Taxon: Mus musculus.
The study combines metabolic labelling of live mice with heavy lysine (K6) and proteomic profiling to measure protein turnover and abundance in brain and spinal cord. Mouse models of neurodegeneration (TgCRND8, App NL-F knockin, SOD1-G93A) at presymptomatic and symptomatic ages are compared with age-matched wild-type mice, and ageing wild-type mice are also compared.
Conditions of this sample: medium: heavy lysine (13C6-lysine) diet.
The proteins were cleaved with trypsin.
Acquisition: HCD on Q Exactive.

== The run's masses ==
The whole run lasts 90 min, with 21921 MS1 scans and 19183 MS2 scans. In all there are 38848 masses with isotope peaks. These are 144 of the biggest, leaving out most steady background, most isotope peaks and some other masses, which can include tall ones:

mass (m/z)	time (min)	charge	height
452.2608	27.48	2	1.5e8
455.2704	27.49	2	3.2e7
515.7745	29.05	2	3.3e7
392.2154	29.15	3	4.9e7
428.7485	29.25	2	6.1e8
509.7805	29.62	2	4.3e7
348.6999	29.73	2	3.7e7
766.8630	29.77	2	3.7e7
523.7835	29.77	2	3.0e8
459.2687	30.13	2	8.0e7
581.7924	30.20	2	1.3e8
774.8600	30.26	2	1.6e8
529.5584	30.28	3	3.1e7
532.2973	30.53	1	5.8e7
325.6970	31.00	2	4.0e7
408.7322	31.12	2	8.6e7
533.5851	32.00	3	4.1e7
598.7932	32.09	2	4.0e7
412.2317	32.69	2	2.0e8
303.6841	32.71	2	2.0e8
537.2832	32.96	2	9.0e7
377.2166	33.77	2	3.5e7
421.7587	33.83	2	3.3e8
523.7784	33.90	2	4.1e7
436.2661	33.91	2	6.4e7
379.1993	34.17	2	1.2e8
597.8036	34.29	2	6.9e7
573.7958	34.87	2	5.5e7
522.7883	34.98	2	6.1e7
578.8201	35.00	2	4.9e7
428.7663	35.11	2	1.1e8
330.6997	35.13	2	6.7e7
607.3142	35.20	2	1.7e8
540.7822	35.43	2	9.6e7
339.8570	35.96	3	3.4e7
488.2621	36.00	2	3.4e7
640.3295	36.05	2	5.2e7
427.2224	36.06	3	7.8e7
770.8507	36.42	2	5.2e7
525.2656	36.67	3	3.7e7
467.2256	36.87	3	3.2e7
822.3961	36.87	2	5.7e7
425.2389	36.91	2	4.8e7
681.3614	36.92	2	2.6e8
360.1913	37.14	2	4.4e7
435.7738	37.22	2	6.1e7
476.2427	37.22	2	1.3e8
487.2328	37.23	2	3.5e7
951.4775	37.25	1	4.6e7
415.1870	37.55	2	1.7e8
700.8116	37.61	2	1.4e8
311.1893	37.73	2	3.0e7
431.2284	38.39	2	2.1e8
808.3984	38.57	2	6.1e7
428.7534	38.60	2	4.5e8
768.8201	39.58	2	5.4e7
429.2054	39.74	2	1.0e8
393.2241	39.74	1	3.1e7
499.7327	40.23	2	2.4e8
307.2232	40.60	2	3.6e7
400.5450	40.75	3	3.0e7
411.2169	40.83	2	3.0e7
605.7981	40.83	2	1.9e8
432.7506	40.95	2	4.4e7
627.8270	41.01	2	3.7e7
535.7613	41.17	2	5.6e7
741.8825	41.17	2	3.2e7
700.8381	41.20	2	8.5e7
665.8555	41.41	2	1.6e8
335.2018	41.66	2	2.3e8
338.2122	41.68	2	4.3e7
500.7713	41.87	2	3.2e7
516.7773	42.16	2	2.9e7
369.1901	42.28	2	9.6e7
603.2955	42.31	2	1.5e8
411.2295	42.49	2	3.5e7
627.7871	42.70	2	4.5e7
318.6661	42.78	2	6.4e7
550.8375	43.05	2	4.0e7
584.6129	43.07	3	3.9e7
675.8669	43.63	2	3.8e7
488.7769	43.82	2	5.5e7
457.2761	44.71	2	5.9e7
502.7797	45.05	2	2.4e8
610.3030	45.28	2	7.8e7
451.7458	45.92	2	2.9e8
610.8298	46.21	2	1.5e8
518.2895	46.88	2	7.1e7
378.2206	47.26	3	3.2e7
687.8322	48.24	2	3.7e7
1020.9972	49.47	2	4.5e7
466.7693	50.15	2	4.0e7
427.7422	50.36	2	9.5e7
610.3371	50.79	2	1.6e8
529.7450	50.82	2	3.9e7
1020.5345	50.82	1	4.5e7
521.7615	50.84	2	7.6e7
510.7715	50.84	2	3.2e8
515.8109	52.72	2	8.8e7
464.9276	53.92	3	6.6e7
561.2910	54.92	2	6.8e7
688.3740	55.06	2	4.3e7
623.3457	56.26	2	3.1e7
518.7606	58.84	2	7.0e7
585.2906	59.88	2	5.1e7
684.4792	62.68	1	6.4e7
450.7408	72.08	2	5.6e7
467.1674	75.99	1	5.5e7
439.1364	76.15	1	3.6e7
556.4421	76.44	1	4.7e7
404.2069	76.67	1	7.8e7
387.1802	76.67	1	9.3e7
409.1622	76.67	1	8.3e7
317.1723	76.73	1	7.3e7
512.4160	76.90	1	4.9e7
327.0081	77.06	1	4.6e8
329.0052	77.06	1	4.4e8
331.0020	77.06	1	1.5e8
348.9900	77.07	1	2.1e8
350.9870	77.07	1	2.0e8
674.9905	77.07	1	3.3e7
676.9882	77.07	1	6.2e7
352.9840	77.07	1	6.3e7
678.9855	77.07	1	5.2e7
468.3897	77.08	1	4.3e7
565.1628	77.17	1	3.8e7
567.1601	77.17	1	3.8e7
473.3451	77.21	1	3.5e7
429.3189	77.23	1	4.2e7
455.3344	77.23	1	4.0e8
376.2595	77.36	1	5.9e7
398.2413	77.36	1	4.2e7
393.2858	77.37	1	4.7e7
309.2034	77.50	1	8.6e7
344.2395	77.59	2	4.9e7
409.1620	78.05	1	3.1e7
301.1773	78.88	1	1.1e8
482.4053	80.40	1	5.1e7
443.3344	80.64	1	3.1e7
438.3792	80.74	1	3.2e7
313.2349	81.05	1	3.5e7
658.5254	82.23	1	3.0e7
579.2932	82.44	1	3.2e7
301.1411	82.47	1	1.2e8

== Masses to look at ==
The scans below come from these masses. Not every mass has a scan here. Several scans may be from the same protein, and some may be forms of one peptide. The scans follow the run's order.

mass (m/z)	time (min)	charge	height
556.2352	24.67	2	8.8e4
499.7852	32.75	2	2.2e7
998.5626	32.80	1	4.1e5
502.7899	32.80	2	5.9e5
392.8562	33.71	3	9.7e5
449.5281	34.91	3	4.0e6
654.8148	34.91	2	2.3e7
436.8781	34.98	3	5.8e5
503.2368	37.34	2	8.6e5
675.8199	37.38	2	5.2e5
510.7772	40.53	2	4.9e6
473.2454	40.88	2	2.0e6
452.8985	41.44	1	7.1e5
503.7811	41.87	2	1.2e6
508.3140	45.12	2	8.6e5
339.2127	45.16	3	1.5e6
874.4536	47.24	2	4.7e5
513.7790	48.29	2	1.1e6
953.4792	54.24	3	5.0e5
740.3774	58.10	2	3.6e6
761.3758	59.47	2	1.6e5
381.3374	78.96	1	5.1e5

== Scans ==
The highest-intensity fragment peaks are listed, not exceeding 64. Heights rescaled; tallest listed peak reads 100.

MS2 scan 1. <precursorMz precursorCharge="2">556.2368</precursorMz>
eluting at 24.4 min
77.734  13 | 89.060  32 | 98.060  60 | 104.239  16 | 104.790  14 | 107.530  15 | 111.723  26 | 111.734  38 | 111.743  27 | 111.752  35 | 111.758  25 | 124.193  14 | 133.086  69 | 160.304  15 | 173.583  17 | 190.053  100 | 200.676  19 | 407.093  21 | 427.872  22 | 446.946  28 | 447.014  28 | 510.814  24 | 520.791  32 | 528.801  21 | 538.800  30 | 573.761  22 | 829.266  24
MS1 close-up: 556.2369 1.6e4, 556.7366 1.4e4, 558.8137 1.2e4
Best match: unknown

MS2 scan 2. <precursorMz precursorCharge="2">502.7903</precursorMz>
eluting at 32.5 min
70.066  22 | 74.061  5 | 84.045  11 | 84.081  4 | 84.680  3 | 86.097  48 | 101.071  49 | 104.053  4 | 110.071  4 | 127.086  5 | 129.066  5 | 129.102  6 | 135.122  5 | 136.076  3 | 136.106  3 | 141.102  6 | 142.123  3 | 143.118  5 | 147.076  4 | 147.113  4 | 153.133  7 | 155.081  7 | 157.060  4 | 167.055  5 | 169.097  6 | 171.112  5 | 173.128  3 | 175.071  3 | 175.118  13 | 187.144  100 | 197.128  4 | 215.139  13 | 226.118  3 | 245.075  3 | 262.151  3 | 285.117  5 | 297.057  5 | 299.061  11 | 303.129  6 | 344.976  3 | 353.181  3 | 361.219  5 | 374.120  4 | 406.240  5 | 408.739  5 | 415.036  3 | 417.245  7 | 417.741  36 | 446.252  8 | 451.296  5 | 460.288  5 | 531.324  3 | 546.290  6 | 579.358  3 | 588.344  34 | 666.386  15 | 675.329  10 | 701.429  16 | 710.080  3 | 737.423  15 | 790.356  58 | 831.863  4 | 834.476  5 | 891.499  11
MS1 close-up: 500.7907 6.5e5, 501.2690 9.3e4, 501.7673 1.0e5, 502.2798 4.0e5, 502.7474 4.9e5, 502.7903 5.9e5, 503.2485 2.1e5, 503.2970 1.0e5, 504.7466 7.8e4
Best match: IGPASQGLQK(+6) - 0.99
Peak assignments: P immonium 70.07, Q-NH3 immonium 84.05, L/I immonium 86.10, Q immonium 101.07, y(1)-H2O 135.12, y(1)-NH3 136.11, a(2) 143.12, y(1) 153.13, b(2) 171.11, GPA internal 226.12, y(8)-H2O++ 408.74, y(8)++ 417.74, y(9)++ 446.25, y(4) 451.30, y(5) 579.36, y(6) 666.39, y(7) 737.42, y(8) 834.48, y(9) 891.50

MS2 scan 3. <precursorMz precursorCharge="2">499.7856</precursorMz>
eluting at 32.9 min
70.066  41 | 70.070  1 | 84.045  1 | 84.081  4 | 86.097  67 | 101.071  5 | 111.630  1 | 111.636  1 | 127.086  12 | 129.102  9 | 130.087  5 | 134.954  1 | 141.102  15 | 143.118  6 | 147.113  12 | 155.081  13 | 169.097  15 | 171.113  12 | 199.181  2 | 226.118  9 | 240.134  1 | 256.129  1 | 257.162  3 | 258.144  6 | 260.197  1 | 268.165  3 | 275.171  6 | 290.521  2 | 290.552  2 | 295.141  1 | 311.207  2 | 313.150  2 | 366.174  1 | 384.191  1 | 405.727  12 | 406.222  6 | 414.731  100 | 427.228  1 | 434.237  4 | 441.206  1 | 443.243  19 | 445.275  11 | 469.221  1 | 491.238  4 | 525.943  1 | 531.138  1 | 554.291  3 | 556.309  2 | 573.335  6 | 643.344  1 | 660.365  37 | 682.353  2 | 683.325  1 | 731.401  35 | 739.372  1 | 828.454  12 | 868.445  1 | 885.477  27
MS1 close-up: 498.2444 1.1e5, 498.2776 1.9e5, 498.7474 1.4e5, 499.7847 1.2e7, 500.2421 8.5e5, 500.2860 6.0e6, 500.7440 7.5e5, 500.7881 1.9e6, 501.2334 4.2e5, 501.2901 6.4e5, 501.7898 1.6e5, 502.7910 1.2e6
Against scan 2, this peptide measures about 6.01 Da lighter. Shared peaks include that scan's b(2). Moved by the same mass, divided by the ion's charge: that scan's y(5) to 573.34, y(6) to 660.37, y(7) to 731.40, y(8) to 828.45, y(8)++ to 414.73.
Best match: IGPASQGLQK - 0.99
Peak assignments: P immonium 70.07, Q-NH3 immonium 84.05, K-NH3 immonium 84.08, L/I immonium 86.10, Q immonium 101.07, GP-CO internal 127.09, y(1)-H2O 129.10, y(1)-NH3 130.09, PA-CO internal 141.10, a(2) 143.12, y(1) 147.11, GP internal 155.08, PA internal 169.10, b(2) 171.11, GPA internal 226.12, PAS internal 256.13, y(2)-H2O 257.16, y(2)-NH3 258.14, b(3) 268.17, y(2) 275.17, GPAS internal 313.15, y(8)-H2O++ 405.73, y(8)-NH3++ 406.22, y(8)++ 414.73, QGLQ internal 427.23, y(9)-H2O++ 434.24, PASQG internal 441.21, y(9)++ 443.24, y(4) 445.28, b(6) 554.29, y(5)-NH3 556.31, y(5) 573.34, y(6)-NH3 643.34, y(6) 660.37, y(7) 731.40, y(8) 828.45, y(9)-NH3 868.45, y(9) 885.48

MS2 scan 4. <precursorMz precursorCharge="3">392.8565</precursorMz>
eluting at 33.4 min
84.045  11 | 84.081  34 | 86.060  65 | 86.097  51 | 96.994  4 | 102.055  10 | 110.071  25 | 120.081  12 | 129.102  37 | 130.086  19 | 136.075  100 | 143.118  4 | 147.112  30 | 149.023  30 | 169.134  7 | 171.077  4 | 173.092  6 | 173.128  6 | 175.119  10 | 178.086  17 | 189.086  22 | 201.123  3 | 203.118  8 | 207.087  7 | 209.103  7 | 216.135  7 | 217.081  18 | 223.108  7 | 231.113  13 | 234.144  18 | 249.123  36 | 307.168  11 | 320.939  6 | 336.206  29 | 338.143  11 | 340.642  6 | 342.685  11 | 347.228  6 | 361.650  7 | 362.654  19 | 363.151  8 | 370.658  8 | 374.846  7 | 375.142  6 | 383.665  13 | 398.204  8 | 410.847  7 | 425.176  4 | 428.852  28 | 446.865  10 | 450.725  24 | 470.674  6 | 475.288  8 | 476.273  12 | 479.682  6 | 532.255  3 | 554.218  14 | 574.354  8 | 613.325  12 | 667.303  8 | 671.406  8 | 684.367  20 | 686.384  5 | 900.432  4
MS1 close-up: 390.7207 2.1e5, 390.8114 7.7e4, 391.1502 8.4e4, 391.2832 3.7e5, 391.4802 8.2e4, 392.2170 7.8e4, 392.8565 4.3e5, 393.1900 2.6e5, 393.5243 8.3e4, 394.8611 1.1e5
Best match: EFTDYLFNK - 0.70
Peak assignments: E-H2O immonium 84.05, K-NH3 immonium 84.08, L/I immonium 86.10, a(1) 102.06, F immonium 120.08, y(1)-H2O 129.10, y(1)-NH3 130.09, Y immonium 136.08, y(1) 147.11, a(2) 249.12, y(5)++ 342.69, y(7)++ 450.73, y(5) 684.37, y(7) 900.43

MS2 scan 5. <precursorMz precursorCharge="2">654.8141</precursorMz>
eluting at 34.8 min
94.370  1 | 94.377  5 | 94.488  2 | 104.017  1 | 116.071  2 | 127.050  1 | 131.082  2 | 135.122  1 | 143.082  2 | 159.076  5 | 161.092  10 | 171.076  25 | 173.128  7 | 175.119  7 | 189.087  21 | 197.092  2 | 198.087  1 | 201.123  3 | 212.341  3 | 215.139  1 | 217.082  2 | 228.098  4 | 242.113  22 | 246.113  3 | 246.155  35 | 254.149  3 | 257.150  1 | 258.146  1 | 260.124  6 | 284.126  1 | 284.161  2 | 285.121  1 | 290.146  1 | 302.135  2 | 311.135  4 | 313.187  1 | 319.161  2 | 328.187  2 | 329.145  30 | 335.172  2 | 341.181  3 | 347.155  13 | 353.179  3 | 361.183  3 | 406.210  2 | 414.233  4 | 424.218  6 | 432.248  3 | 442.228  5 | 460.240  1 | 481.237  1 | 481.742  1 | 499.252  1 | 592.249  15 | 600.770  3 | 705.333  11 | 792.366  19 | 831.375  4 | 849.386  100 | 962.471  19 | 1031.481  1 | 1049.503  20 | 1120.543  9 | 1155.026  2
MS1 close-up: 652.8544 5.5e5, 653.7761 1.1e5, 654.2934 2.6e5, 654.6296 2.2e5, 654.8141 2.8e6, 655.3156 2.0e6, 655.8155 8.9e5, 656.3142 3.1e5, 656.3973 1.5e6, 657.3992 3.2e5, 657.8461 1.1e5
Best match: TSASIGSLC(cam)ADAR - 0.99
Peak assignments: SA-CO internal 131.08, SA internal 159.08, a(2) 161.09, b(2)-H2O 171.08, SI-CO internal 173.13, y(1) 175.12, b(2) 189.09, SI internal 201.12, b(3)-H2O 242.11, y(2) 246.16, SIG internal 258.15, b(3) 260.12, a(4) 319.16, b(4)-H2O 329.15, b(4) 347.16, y(3) 361.18, a(5) 432.25, b(5)-H2O 442.23, b(5) 460.24, y(9)++ 481.74, b(6)-H2O 499.25, y(5) 592.25, y(6) 705.33, y(7) 792.37, y(8)-H2O 831.38, y(8) 849.39, y(9) 962.47, y(10) 1049.50, y(11) 1120.54

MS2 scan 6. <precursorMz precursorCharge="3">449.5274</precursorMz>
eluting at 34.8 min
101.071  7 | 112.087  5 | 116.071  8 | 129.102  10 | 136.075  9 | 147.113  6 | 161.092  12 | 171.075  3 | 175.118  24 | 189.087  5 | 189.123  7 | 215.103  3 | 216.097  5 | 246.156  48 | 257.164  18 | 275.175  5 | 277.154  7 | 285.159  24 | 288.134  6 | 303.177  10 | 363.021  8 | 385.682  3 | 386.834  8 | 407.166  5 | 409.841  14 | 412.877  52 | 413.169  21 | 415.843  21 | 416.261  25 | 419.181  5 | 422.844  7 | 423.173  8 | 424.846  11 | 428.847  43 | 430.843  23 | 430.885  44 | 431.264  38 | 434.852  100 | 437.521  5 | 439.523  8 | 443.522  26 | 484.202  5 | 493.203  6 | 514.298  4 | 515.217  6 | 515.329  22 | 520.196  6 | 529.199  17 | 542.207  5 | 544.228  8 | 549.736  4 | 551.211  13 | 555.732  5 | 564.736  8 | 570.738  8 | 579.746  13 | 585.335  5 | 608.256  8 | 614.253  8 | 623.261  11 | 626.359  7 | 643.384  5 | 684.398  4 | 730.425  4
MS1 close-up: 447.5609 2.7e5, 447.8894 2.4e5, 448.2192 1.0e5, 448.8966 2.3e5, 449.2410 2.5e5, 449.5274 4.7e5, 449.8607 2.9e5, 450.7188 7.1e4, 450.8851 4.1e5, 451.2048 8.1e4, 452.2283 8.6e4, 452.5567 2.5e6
Best match: TSASIGSLC(cam)ADAR with a calcium ion in place of two protons (+37.947 Da); the site is not settled - 0.40
Peak assignments: R-NH3 immonium 112.09, a(2) 161.09, b(2)-H2O 171.08, y(1) 175.12, b(2) 189.09, y(2) 246.16, y(11)+++ 386.83, y(12)+++ 415.84, p-H2O+++ 443.52, y(10)++ 544.23, y(11)-H2O++ 570.74, y(11)++ 579.75, y(12)-H2O++ 614.25, y(12)++ 623.26

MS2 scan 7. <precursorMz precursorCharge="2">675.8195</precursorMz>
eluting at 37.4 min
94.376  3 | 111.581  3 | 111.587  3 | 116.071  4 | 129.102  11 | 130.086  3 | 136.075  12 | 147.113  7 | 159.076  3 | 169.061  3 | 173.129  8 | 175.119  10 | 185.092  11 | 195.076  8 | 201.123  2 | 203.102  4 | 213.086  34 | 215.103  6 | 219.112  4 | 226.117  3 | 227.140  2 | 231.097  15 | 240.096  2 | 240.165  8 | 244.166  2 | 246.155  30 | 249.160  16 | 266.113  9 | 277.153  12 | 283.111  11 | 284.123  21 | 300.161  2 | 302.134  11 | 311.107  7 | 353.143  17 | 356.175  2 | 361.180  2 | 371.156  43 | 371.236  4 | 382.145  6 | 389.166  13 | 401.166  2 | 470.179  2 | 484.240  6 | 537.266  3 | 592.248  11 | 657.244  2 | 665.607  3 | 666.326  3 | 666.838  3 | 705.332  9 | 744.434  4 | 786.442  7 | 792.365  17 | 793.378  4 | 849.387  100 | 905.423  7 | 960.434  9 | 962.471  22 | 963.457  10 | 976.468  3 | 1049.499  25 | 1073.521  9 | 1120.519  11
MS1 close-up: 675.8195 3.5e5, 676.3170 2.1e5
Relative to scan 5, this peptide measures about 42.01 Da heavier. The peaks in common include that scan's y(2), y(3), y(5), y(6), y(7), y(8), y(9) and y(10). Shifted by that mass: that scan's b(2) to 231.10, b(3) to 302.13, b(4) to 389.17.
Best match: (ac)-TSASIGSLC(cam)ADAR - 0.90
Peak assignments: a(1) 116.07, SA internal 159.08, SI-CO internal 173.13, y(1) 175.12, SI internal 201.12, a(2) 203.10, b(2)-H2O 213.09, b(2) 231.10, y(2) 246.16, b(3)-H2O 284.12, b(3) 302.13, y(3) 361.18, b(4)-H2O 371.16, b(4) 389.17, b(5)-H2O 484.24, y(5) 592.25, y(6) 705.33, y(7) 792.37, y(8) 849.39, y(9) 962.47, y(10) 1049.50

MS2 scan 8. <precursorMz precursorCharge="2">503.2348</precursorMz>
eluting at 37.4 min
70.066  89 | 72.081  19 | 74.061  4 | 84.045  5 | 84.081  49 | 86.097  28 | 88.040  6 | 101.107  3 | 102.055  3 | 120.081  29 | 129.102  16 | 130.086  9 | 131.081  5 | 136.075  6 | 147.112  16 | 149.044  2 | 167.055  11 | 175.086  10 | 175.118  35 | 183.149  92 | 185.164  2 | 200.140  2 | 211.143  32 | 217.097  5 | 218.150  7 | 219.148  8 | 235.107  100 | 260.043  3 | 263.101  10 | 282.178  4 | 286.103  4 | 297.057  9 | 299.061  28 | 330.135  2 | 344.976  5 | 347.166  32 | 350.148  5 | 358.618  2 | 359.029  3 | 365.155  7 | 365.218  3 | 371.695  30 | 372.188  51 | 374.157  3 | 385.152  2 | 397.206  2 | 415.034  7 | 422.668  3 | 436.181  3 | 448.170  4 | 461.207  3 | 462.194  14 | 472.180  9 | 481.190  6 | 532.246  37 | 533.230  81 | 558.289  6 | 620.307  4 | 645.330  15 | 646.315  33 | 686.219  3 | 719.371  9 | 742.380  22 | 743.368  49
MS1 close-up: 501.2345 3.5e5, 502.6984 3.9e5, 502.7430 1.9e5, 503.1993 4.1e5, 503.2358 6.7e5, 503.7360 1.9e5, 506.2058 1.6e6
Best match: DFPIAN(deam)GDR - 0.99
Peak assignments: P immonium 70.07, L/I immonium 86.10, a(1) 88.04, F immonium 120.08, y(1) 175.12, PI-CO internal 183.15, PI internal 211.14, a(2) 235.11, b(2) 263.10, PIA internal 282.18, y(3) 347.17, y(7)++ 372.19, PIAN(deam) internal 397.21, y(4) 462.19, y(5) 533.23, y(6) 646.32, y(7) 743.37

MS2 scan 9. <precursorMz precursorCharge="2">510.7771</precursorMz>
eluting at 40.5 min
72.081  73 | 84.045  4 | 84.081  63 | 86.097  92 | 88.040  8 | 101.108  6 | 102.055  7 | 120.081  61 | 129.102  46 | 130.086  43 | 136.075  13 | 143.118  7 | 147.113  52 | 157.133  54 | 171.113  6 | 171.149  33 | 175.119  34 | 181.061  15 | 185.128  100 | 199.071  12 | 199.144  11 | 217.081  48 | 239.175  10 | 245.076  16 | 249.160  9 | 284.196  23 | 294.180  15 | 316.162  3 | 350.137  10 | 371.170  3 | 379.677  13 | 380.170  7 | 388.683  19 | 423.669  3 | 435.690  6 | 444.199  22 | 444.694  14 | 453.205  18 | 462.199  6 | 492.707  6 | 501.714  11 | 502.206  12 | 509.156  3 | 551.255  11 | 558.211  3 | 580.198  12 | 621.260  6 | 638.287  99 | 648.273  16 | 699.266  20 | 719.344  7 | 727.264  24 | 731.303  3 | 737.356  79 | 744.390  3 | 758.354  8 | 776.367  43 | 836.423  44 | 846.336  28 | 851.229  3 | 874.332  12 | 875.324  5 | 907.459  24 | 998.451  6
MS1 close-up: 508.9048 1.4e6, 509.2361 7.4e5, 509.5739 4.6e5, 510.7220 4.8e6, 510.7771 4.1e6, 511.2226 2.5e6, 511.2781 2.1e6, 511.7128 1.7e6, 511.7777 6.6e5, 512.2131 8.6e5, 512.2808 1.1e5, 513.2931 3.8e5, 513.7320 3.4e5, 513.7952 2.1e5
Best match: LAVVSNFDR - 0.99
Peak assignments: V immonium 72.08, L/I immonium 86.10, D immonium 88.04, F immonium 120.08, AV-CO internal 143.12, a(2) 157.13, AV internal 171.11, VV-CO internal 171.15, y(1) 175.12, b(2) 185.13, VV internal 199.14, b(3) 284.20, y(4) 551.26, y(5)-NH3 621.26, y(5) 638.29, y(6)-H2O 719.34, y(6) 737.36, y(7) 836.42, y(8) 907.46

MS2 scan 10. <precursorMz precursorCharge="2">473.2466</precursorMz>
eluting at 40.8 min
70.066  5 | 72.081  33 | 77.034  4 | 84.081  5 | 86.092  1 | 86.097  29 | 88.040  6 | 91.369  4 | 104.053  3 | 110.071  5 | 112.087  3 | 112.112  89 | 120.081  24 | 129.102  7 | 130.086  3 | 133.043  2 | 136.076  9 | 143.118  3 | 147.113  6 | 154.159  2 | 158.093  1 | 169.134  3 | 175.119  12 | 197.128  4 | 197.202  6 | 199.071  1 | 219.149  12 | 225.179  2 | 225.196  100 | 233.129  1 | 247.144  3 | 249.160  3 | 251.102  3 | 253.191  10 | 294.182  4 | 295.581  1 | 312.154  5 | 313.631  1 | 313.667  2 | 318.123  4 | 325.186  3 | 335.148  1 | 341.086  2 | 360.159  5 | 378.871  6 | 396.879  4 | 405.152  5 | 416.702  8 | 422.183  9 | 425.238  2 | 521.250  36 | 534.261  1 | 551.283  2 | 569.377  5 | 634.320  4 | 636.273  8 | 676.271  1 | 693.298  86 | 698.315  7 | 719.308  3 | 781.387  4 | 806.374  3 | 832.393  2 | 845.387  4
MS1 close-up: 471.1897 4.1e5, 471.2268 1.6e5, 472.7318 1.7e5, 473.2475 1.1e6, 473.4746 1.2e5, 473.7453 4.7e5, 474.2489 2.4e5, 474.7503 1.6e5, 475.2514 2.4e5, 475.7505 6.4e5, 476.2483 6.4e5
Best match: (+26)-LLGDVSC(cam)R - 0.75
Peak assignments: V immonium 72.08, L/I immonium 86.10, D immonium 88.04, R-NH3 immonium 112.09, a(1) 112.11, C(cam) immonium 133.04, y(1)-NH3 158.09, y(1) 175.12, a(2) 225.20, b(2) 253.19, y(2)-NH3 318.12, y(2) 335.15, y(3)-NH3 405.15, y(3) 422.18, b(4) 425.24, y(4) 521.25, y(5) 636.27, y(6)-NH3 676.27, y(6) 693.30, y(7) 806.37

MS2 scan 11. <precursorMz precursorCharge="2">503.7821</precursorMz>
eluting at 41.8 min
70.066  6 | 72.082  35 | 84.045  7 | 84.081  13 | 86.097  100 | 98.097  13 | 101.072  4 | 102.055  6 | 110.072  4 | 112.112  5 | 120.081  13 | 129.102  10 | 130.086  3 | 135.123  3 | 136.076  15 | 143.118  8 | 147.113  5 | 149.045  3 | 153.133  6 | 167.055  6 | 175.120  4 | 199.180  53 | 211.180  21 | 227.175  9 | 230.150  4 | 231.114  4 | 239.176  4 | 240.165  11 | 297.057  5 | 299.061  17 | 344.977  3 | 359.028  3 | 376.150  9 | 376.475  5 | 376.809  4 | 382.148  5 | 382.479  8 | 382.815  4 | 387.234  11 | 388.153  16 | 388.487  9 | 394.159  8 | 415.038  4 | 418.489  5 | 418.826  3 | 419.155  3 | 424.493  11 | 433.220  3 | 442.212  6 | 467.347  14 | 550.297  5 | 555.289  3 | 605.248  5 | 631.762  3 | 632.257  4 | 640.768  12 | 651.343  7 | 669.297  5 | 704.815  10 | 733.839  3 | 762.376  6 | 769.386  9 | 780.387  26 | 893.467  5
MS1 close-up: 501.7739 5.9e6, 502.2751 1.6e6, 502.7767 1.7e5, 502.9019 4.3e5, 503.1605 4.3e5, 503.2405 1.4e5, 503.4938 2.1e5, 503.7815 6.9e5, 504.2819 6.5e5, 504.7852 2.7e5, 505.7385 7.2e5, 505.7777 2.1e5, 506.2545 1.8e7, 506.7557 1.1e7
Best match: LIETYFSK(+6) - 0.99
Peak assignments: E-H2O immonium 84.05, L/I immonium 86.10, E immonium 102.06, F immonium 120.08, y(1)-H2O 135.12, Y immonium 136.08, y(1) 153.13, a(2) 199.18, b(2) 227.18, y(2) 240.17, ETY-H2O internal 376.15, y(3) 387.23, ETY internal 394.16, y(4) 550.30, y(5) 651.34, y(6)-H2O 762.38, y(6) 780.39, y(7) 893.47

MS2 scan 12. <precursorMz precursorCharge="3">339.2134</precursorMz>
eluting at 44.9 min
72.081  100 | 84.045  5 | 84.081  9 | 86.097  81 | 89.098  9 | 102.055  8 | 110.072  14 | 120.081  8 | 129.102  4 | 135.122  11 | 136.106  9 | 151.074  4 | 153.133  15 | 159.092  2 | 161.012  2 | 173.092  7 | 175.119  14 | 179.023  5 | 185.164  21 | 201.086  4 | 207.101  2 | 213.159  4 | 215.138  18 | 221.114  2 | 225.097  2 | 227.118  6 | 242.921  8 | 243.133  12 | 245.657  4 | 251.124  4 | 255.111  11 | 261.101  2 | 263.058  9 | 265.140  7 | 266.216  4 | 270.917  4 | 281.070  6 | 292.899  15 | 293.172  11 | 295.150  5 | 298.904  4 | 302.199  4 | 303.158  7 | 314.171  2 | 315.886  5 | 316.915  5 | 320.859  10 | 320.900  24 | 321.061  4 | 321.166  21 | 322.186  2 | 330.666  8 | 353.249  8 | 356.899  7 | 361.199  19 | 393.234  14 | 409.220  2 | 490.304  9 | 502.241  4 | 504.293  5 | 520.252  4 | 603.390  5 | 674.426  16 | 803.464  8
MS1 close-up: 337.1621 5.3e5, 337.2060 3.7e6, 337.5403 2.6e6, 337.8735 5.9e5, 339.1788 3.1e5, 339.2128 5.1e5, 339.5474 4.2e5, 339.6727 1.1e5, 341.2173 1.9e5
Best match: VLEALHSIK(+6) - 0.99
Peak assignments: V immonium 72.08, E-H2O immonium 84.05, L/I immonium 86.10, E immonium 102.06, H immonium 110.07, y(1)-H2O 135.12, y(1)-NH3 136.11, y(1) 153.13, EA-CO internal 173.09, a(2) 185.16, EA internal 201.09, b(2) 213.16, LE-CO internal 215.14, HS internal 225.10, LE internal 243.13, y(4)++ 245.66, y(2) 266.22, y(5)++ 302.20, LEA internal 314.17, ALH internal 322.19, y(3) 353.25, y(7)-H2O++ 393.23, ALHS internal 409.22, y(4) 490.30, y(5) 603.39, y(6) 674.43, y(7) 803.46

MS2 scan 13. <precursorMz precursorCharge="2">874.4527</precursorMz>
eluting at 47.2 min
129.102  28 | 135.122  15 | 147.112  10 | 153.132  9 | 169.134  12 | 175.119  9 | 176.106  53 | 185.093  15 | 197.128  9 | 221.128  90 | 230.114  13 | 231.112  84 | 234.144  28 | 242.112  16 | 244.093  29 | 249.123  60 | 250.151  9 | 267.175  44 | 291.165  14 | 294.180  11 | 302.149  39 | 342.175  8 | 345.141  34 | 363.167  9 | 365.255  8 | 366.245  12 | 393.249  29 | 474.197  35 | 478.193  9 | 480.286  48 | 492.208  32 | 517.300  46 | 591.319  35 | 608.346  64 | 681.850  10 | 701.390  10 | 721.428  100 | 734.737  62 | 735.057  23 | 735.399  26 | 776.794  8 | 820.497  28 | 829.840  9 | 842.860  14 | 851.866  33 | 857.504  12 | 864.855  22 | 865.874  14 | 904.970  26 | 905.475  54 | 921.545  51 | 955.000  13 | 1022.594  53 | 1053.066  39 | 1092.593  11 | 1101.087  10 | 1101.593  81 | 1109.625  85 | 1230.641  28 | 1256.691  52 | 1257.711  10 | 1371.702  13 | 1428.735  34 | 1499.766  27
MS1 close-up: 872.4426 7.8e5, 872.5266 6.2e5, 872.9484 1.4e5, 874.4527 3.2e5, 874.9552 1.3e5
Best match: FTAGDFSTTVIQNVNK(+6) - 0.99
Peak assignments: y(1)-H2O 135.12, y(1) 153.13, a(2) 221.13, TAG internal 230.11, b(2)-H2O 231.11, AGD internal 244.09, b(2) 249.12, y(2)-NH3 250.15, y(2) 267.18, b(3)-H2O 302.15, QNV internal 342.18, TAGD internal 345.14, y(3) 366.25, b(5)-H2O 474.20, y(4) 480.29, b(5) 492.21, y(5)-NH3 591.32, y(5) 608.35, y(6) 721.43, y(7) 820.50, y(8) 921.55, y(9) 1022.59, y(10)-NH3 1092.59, y(10) 1109.63, y(11) 1256.69, y(13) 1428.74, y(14) 1499.77

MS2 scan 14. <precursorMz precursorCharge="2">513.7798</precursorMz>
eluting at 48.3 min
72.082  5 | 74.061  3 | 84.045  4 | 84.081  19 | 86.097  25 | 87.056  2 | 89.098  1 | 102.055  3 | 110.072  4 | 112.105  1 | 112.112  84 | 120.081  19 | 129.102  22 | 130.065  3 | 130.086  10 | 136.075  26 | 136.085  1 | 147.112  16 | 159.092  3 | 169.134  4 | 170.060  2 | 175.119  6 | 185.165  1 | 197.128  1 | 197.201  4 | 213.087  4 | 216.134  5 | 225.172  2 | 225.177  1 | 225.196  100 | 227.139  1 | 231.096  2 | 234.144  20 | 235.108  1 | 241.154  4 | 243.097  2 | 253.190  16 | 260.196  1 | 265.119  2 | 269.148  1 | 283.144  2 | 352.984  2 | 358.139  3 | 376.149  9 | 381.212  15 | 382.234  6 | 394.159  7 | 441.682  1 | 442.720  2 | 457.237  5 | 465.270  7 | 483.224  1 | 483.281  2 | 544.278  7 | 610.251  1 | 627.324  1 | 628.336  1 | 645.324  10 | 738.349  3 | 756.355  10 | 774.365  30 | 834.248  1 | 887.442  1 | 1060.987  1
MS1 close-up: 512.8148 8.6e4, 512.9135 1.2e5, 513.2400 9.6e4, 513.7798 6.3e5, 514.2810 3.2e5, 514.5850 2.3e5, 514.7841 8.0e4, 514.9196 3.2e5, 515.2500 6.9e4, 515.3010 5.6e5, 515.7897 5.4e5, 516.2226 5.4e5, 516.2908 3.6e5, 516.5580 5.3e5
Best match: (+26)-LIETYFSK - 0.90
Peak assignments: T immonium 74.06, E-H2O immonium 84.05, K-NH3 immonium 84.08, L/I immonium 86.10, E immonium 102.06, a(1) 112.11, F immonium 120.08, y(1)-H2O 129.10, y(1)-NH3 130.09, Y immonium 136.08, y(1) 147.11, ET-H2O internal 213.09, y(2)-H2O 216.13, a(2) 225.20, ET internal 231.10, y(2) 234.14, FS internal 235.11, b(2) 253.19, TY internal 265.12, ETY-H2O internal 376.15, y(3) 381.21, b(3) 382.23, ETY internal 394.16, b(4)-H2O 465.27, b(4) 483.28, y(4) 544.28, b(5)-H2O 628.34, y(5) 645.32, y(6)-H2O 756.36, y(6) 774.37, y(7) 887.44

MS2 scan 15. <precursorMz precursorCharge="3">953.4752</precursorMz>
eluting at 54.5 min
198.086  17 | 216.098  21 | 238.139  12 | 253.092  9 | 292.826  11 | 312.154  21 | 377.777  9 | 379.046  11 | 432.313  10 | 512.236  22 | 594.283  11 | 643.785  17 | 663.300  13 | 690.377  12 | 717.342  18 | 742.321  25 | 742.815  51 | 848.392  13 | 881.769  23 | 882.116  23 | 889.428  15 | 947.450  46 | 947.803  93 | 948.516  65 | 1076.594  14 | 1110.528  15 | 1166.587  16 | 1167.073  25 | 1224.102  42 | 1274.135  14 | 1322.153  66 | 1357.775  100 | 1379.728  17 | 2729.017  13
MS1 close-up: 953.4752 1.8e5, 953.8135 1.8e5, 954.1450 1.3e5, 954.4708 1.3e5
Best match: QSPVDIDTATAQHDPALQPLLISYDK + a sodium ion in place of a proton (+21.982 Da) (site open) - 0.40
Peak assignments: b(2)-H2O 198.09, b(2) 216.10, HD internal 253.09, PVD internal 312.15, y(4) 512.24, b(14)-H2O++ 742.32, b(14)-NH3++ 742.82, p-NH3+++ 947.80, y(9) 1076.59, y(21)++ 1166.59, y(22)++ 1224.10, y(24)++ 1322.15, y(12) 1357.78

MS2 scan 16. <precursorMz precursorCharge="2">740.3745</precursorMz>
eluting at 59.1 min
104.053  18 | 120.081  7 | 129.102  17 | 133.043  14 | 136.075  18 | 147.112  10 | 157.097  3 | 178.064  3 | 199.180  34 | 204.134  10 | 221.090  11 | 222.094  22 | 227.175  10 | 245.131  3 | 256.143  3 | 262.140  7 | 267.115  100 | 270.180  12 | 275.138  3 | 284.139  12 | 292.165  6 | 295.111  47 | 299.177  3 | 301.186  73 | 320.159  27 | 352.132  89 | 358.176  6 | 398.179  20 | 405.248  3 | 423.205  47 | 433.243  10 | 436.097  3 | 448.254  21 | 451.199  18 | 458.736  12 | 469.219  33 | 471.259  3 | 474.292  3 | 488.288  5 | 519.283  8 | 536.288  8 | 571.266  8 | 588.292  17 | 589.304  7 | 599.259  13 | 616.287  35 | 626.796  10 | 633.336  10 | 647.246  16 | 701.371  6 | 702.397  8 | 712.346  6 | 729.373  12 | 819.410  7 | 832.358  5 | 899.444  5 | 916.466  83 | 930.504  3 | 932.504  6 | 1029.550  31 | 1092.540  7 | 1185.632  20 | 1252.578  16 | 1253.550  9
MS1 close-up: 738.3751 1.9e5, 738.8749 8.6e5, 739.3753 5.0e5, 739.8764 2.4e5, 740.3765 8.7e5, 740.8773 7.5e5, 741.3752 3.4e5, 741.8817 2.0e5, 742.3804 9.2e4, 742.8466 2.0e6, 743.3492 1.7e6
Best match: MYGVLPWNAFPGK - 0.99
Peak assignments: M immonium 104.05, F immonium 120.08, y(1)-H2O 129.10, Y immonium 136.08, y(1) 147.11, GV internal 157.10, y(2) 204.13, YG internal 221.09, PW-CO internal 256.14, a(2) 267.12, GVL internal 270.18, PW internal 284.14, b(2) 295.11, y(3) 301.19, YGV internal 320.16, b(3) 352.13, PWN internal 398.18, a(4) 423.21, YGVL internal 433.24, y(4) 448.25, b(4) 451.20, y(8)++ 458.74, PWNA internal 469.22, PWNAF internal 616.29, y(6) 633.34, y(7) 819.41, y(8)-NH3 899.44, y(8) 916.47, y(9) 1029.55, y(11) 1185.63

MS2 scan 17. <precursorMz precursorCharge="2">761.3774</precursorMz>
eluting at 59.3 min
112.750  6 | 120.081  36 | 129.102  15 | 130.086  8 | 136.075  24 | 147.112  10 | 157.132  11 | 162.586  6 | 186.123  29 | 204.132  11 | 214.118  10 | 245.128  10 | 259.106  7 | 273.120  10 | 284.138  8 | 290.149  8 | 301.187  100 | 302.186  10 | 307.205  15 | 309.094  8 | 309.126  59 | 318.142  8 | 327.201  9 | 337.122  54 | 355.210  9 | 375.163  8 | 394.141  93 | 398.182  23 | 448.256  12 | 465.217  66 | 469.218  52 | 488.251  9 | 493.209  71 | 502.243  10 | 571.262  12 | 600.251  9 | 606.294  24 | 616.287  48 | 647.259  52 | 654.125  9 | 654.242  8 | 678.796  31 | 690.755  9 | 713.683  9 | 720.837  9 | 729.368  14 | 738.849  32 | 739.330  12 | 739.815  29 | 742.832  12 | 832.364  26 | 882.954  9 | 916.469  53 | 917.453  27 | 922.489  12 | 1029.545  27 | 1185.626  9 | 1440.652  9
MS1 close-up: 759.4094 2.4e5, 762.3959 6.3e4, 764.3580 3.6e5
Relative to scan 16, the neutral mass is about 42.01 Da heavier. Recurring here: scan 16's y(1), y(2), y(3), y(4), y(8), y(9) and y(11). Moved by the same mass: scan 16's b(2) to 337.12, b(3) to 394.14, b(4) to 493.21.
Best match: (+26)-M(ox)YGVLPWNAFPGK - 0.85
Peak assignments: F immonium 120.08, y(1)-H2O 129.10, y(1)-NH3 130.09, Y immonium 136.08, y(1) 147.11, y(2)-H2O 186.12, y(2) 204.13, FP internal 245.13, PW internal 284.14, y(3) 301.19, a(2) 309.13, b(2) 337.12, b(3) 394.14, PWN internal 398.18, y(4) 448.26, a(4) 465.22, PWNA internal 469.22, b(4) 493.21, b(5) 606.29, PWNAF internal 616.29, y(8) 916.47, y(9) 1029.55, y(11) 1185.63

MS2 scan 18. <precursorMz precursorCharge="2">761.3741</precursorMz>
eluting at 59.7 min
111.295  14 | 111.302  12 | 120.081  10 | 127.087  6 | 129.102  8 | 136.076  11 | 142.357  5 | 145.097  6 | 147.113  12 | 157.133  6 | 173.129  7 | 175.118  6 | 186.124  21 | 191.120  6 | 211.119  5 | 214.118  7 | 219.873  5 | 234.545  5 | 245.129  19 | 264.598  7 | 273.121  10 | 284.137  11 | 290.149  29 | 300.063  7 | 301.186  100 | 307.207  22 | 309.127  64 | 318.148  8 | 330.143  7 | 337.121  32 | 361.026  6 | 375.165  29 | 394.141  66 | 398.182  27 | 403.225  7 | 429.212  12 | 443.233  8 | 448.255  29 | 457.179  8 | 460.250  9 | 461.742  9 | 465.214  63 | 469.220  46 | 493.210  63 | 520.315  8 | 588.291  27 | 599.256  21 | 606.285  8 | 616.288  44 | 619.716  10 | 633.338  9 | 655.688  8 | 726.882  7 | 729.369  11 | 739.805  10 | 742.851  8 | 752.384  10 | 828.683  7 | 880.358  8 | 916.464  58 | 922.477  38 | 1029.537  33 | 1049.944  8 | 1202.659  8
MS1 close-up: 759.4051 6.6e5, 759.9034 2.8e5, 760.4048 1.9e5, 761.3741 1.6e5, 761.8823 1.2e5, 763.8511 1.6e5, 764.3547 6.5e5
The same precursor as scan 17 and at about the same time. Shared peaks include scan 17's b(3), b(4), b(5), y(1), y(3), y(4), y(8) and y(9).
Best match: (+26)-M(ox)YGVLPWNAFPGK - 0.80
Peak assignments: F immonium 120.08, y(1)-H2O 129.10, Y immonium 136.08, y(1) 147.11, y(2)-H2O 186.12, FP internal 245.13, b(2)-CH4SO 273.12, PW internal 284.14, y(3) 301.19, a(2) 309.13, b(3)-CH4SO 330.14, b(2) 337.12, b(3) 394.14, PWN internal 398.18, b(4)-CH4SO 429.21, y(4) 448.26, a(4) 465.21, PWNA internal 469.22, b(4) 493.21, b(5)-H2O 588.29, b(5) 606.29, PWNAF internal 616.29, y(6) 633.34, p-H2O++ 752.38, y(8) 916.46, y(9) 1029.54

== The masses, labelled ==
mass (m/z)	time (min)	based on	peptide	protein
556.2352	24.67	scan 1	unassigned	-
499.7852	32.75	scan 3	IGPASQGLQK	Ca2
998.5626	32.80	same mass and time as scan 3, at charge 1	IGPASQGLQK	Ca2
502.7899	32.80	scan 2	IGPASQGLQK(+6)	Ca2
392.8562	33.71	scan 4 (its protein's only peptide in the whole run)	EFTDYLFNK (uncertain)	Sos1 (or a close relative), if the peptide is right (rests on one peptide)
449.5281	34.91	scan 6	TSASIGSLC(cam)ADAR, carrying a calcium ion in place of two protons (+37.947 Da) at an undetermined site (only a guess)	Plp1, if the peptide is right
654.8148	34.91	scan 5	TSASIGSLC(cam)ADAR	Plp1
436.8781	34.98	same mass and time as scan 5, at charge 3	TSASIGSLC(cam)ADAR	Plp1
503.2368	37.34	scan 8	DFPIAN(deam)GDR	Ca2
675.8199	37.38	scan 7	(ac)-TSASIGSLC(cam)ADAR	Plp1
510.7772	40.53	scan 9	LAVVSNFDR	Hdhd3
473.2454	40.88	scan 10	(+26)-LLGDVSC(cam)R (uncertain)	Gpr37l1, if the peptide is right
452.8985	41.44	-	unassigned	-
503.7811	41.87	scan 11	LIETYFSK(+6)	Plp1
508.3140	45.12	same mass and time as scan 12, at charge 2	VLEALHSIK(+6)	Ca2
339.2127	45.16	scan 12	VLEALHSIK(+6)	Ca2
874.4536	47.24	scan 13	FTAGDFSTTVIQNVNK(+6)	Atp6v1d
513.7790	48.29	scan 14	(+26)-LIETYFSK	Plp1
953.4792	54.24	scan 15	QSPVDIDTATAQHDPALQPLLISYDK plus a sodium ion in place of a proton (+21.982 Da), site not determined (only a guess)	Ca2, if the peptide is right
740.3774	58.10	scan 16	MYGVLPWNAFPGK	Plp1
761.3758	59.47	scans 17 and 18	(+26)-M(ox)YGVLPWNAFPGK	Plp1
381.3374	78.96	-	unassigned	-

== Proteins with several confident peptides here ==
- Scans 2, 3, 8 and 12: 3 peptides of Carbonic anhydrase 2 (Ca2, P00920). These scans cover residues 19-27 and 149-167 of its 260 residues. Scan 15 may belong here too.
- Scans 5, 7, 11, 14, 16 and 17: 3 peptides of Myelin proteolipid protein (Plp1, P60202). These scans cover residues 46-53 and 193-218 of its 277 residues. Scans 6 and 18 may belong here too.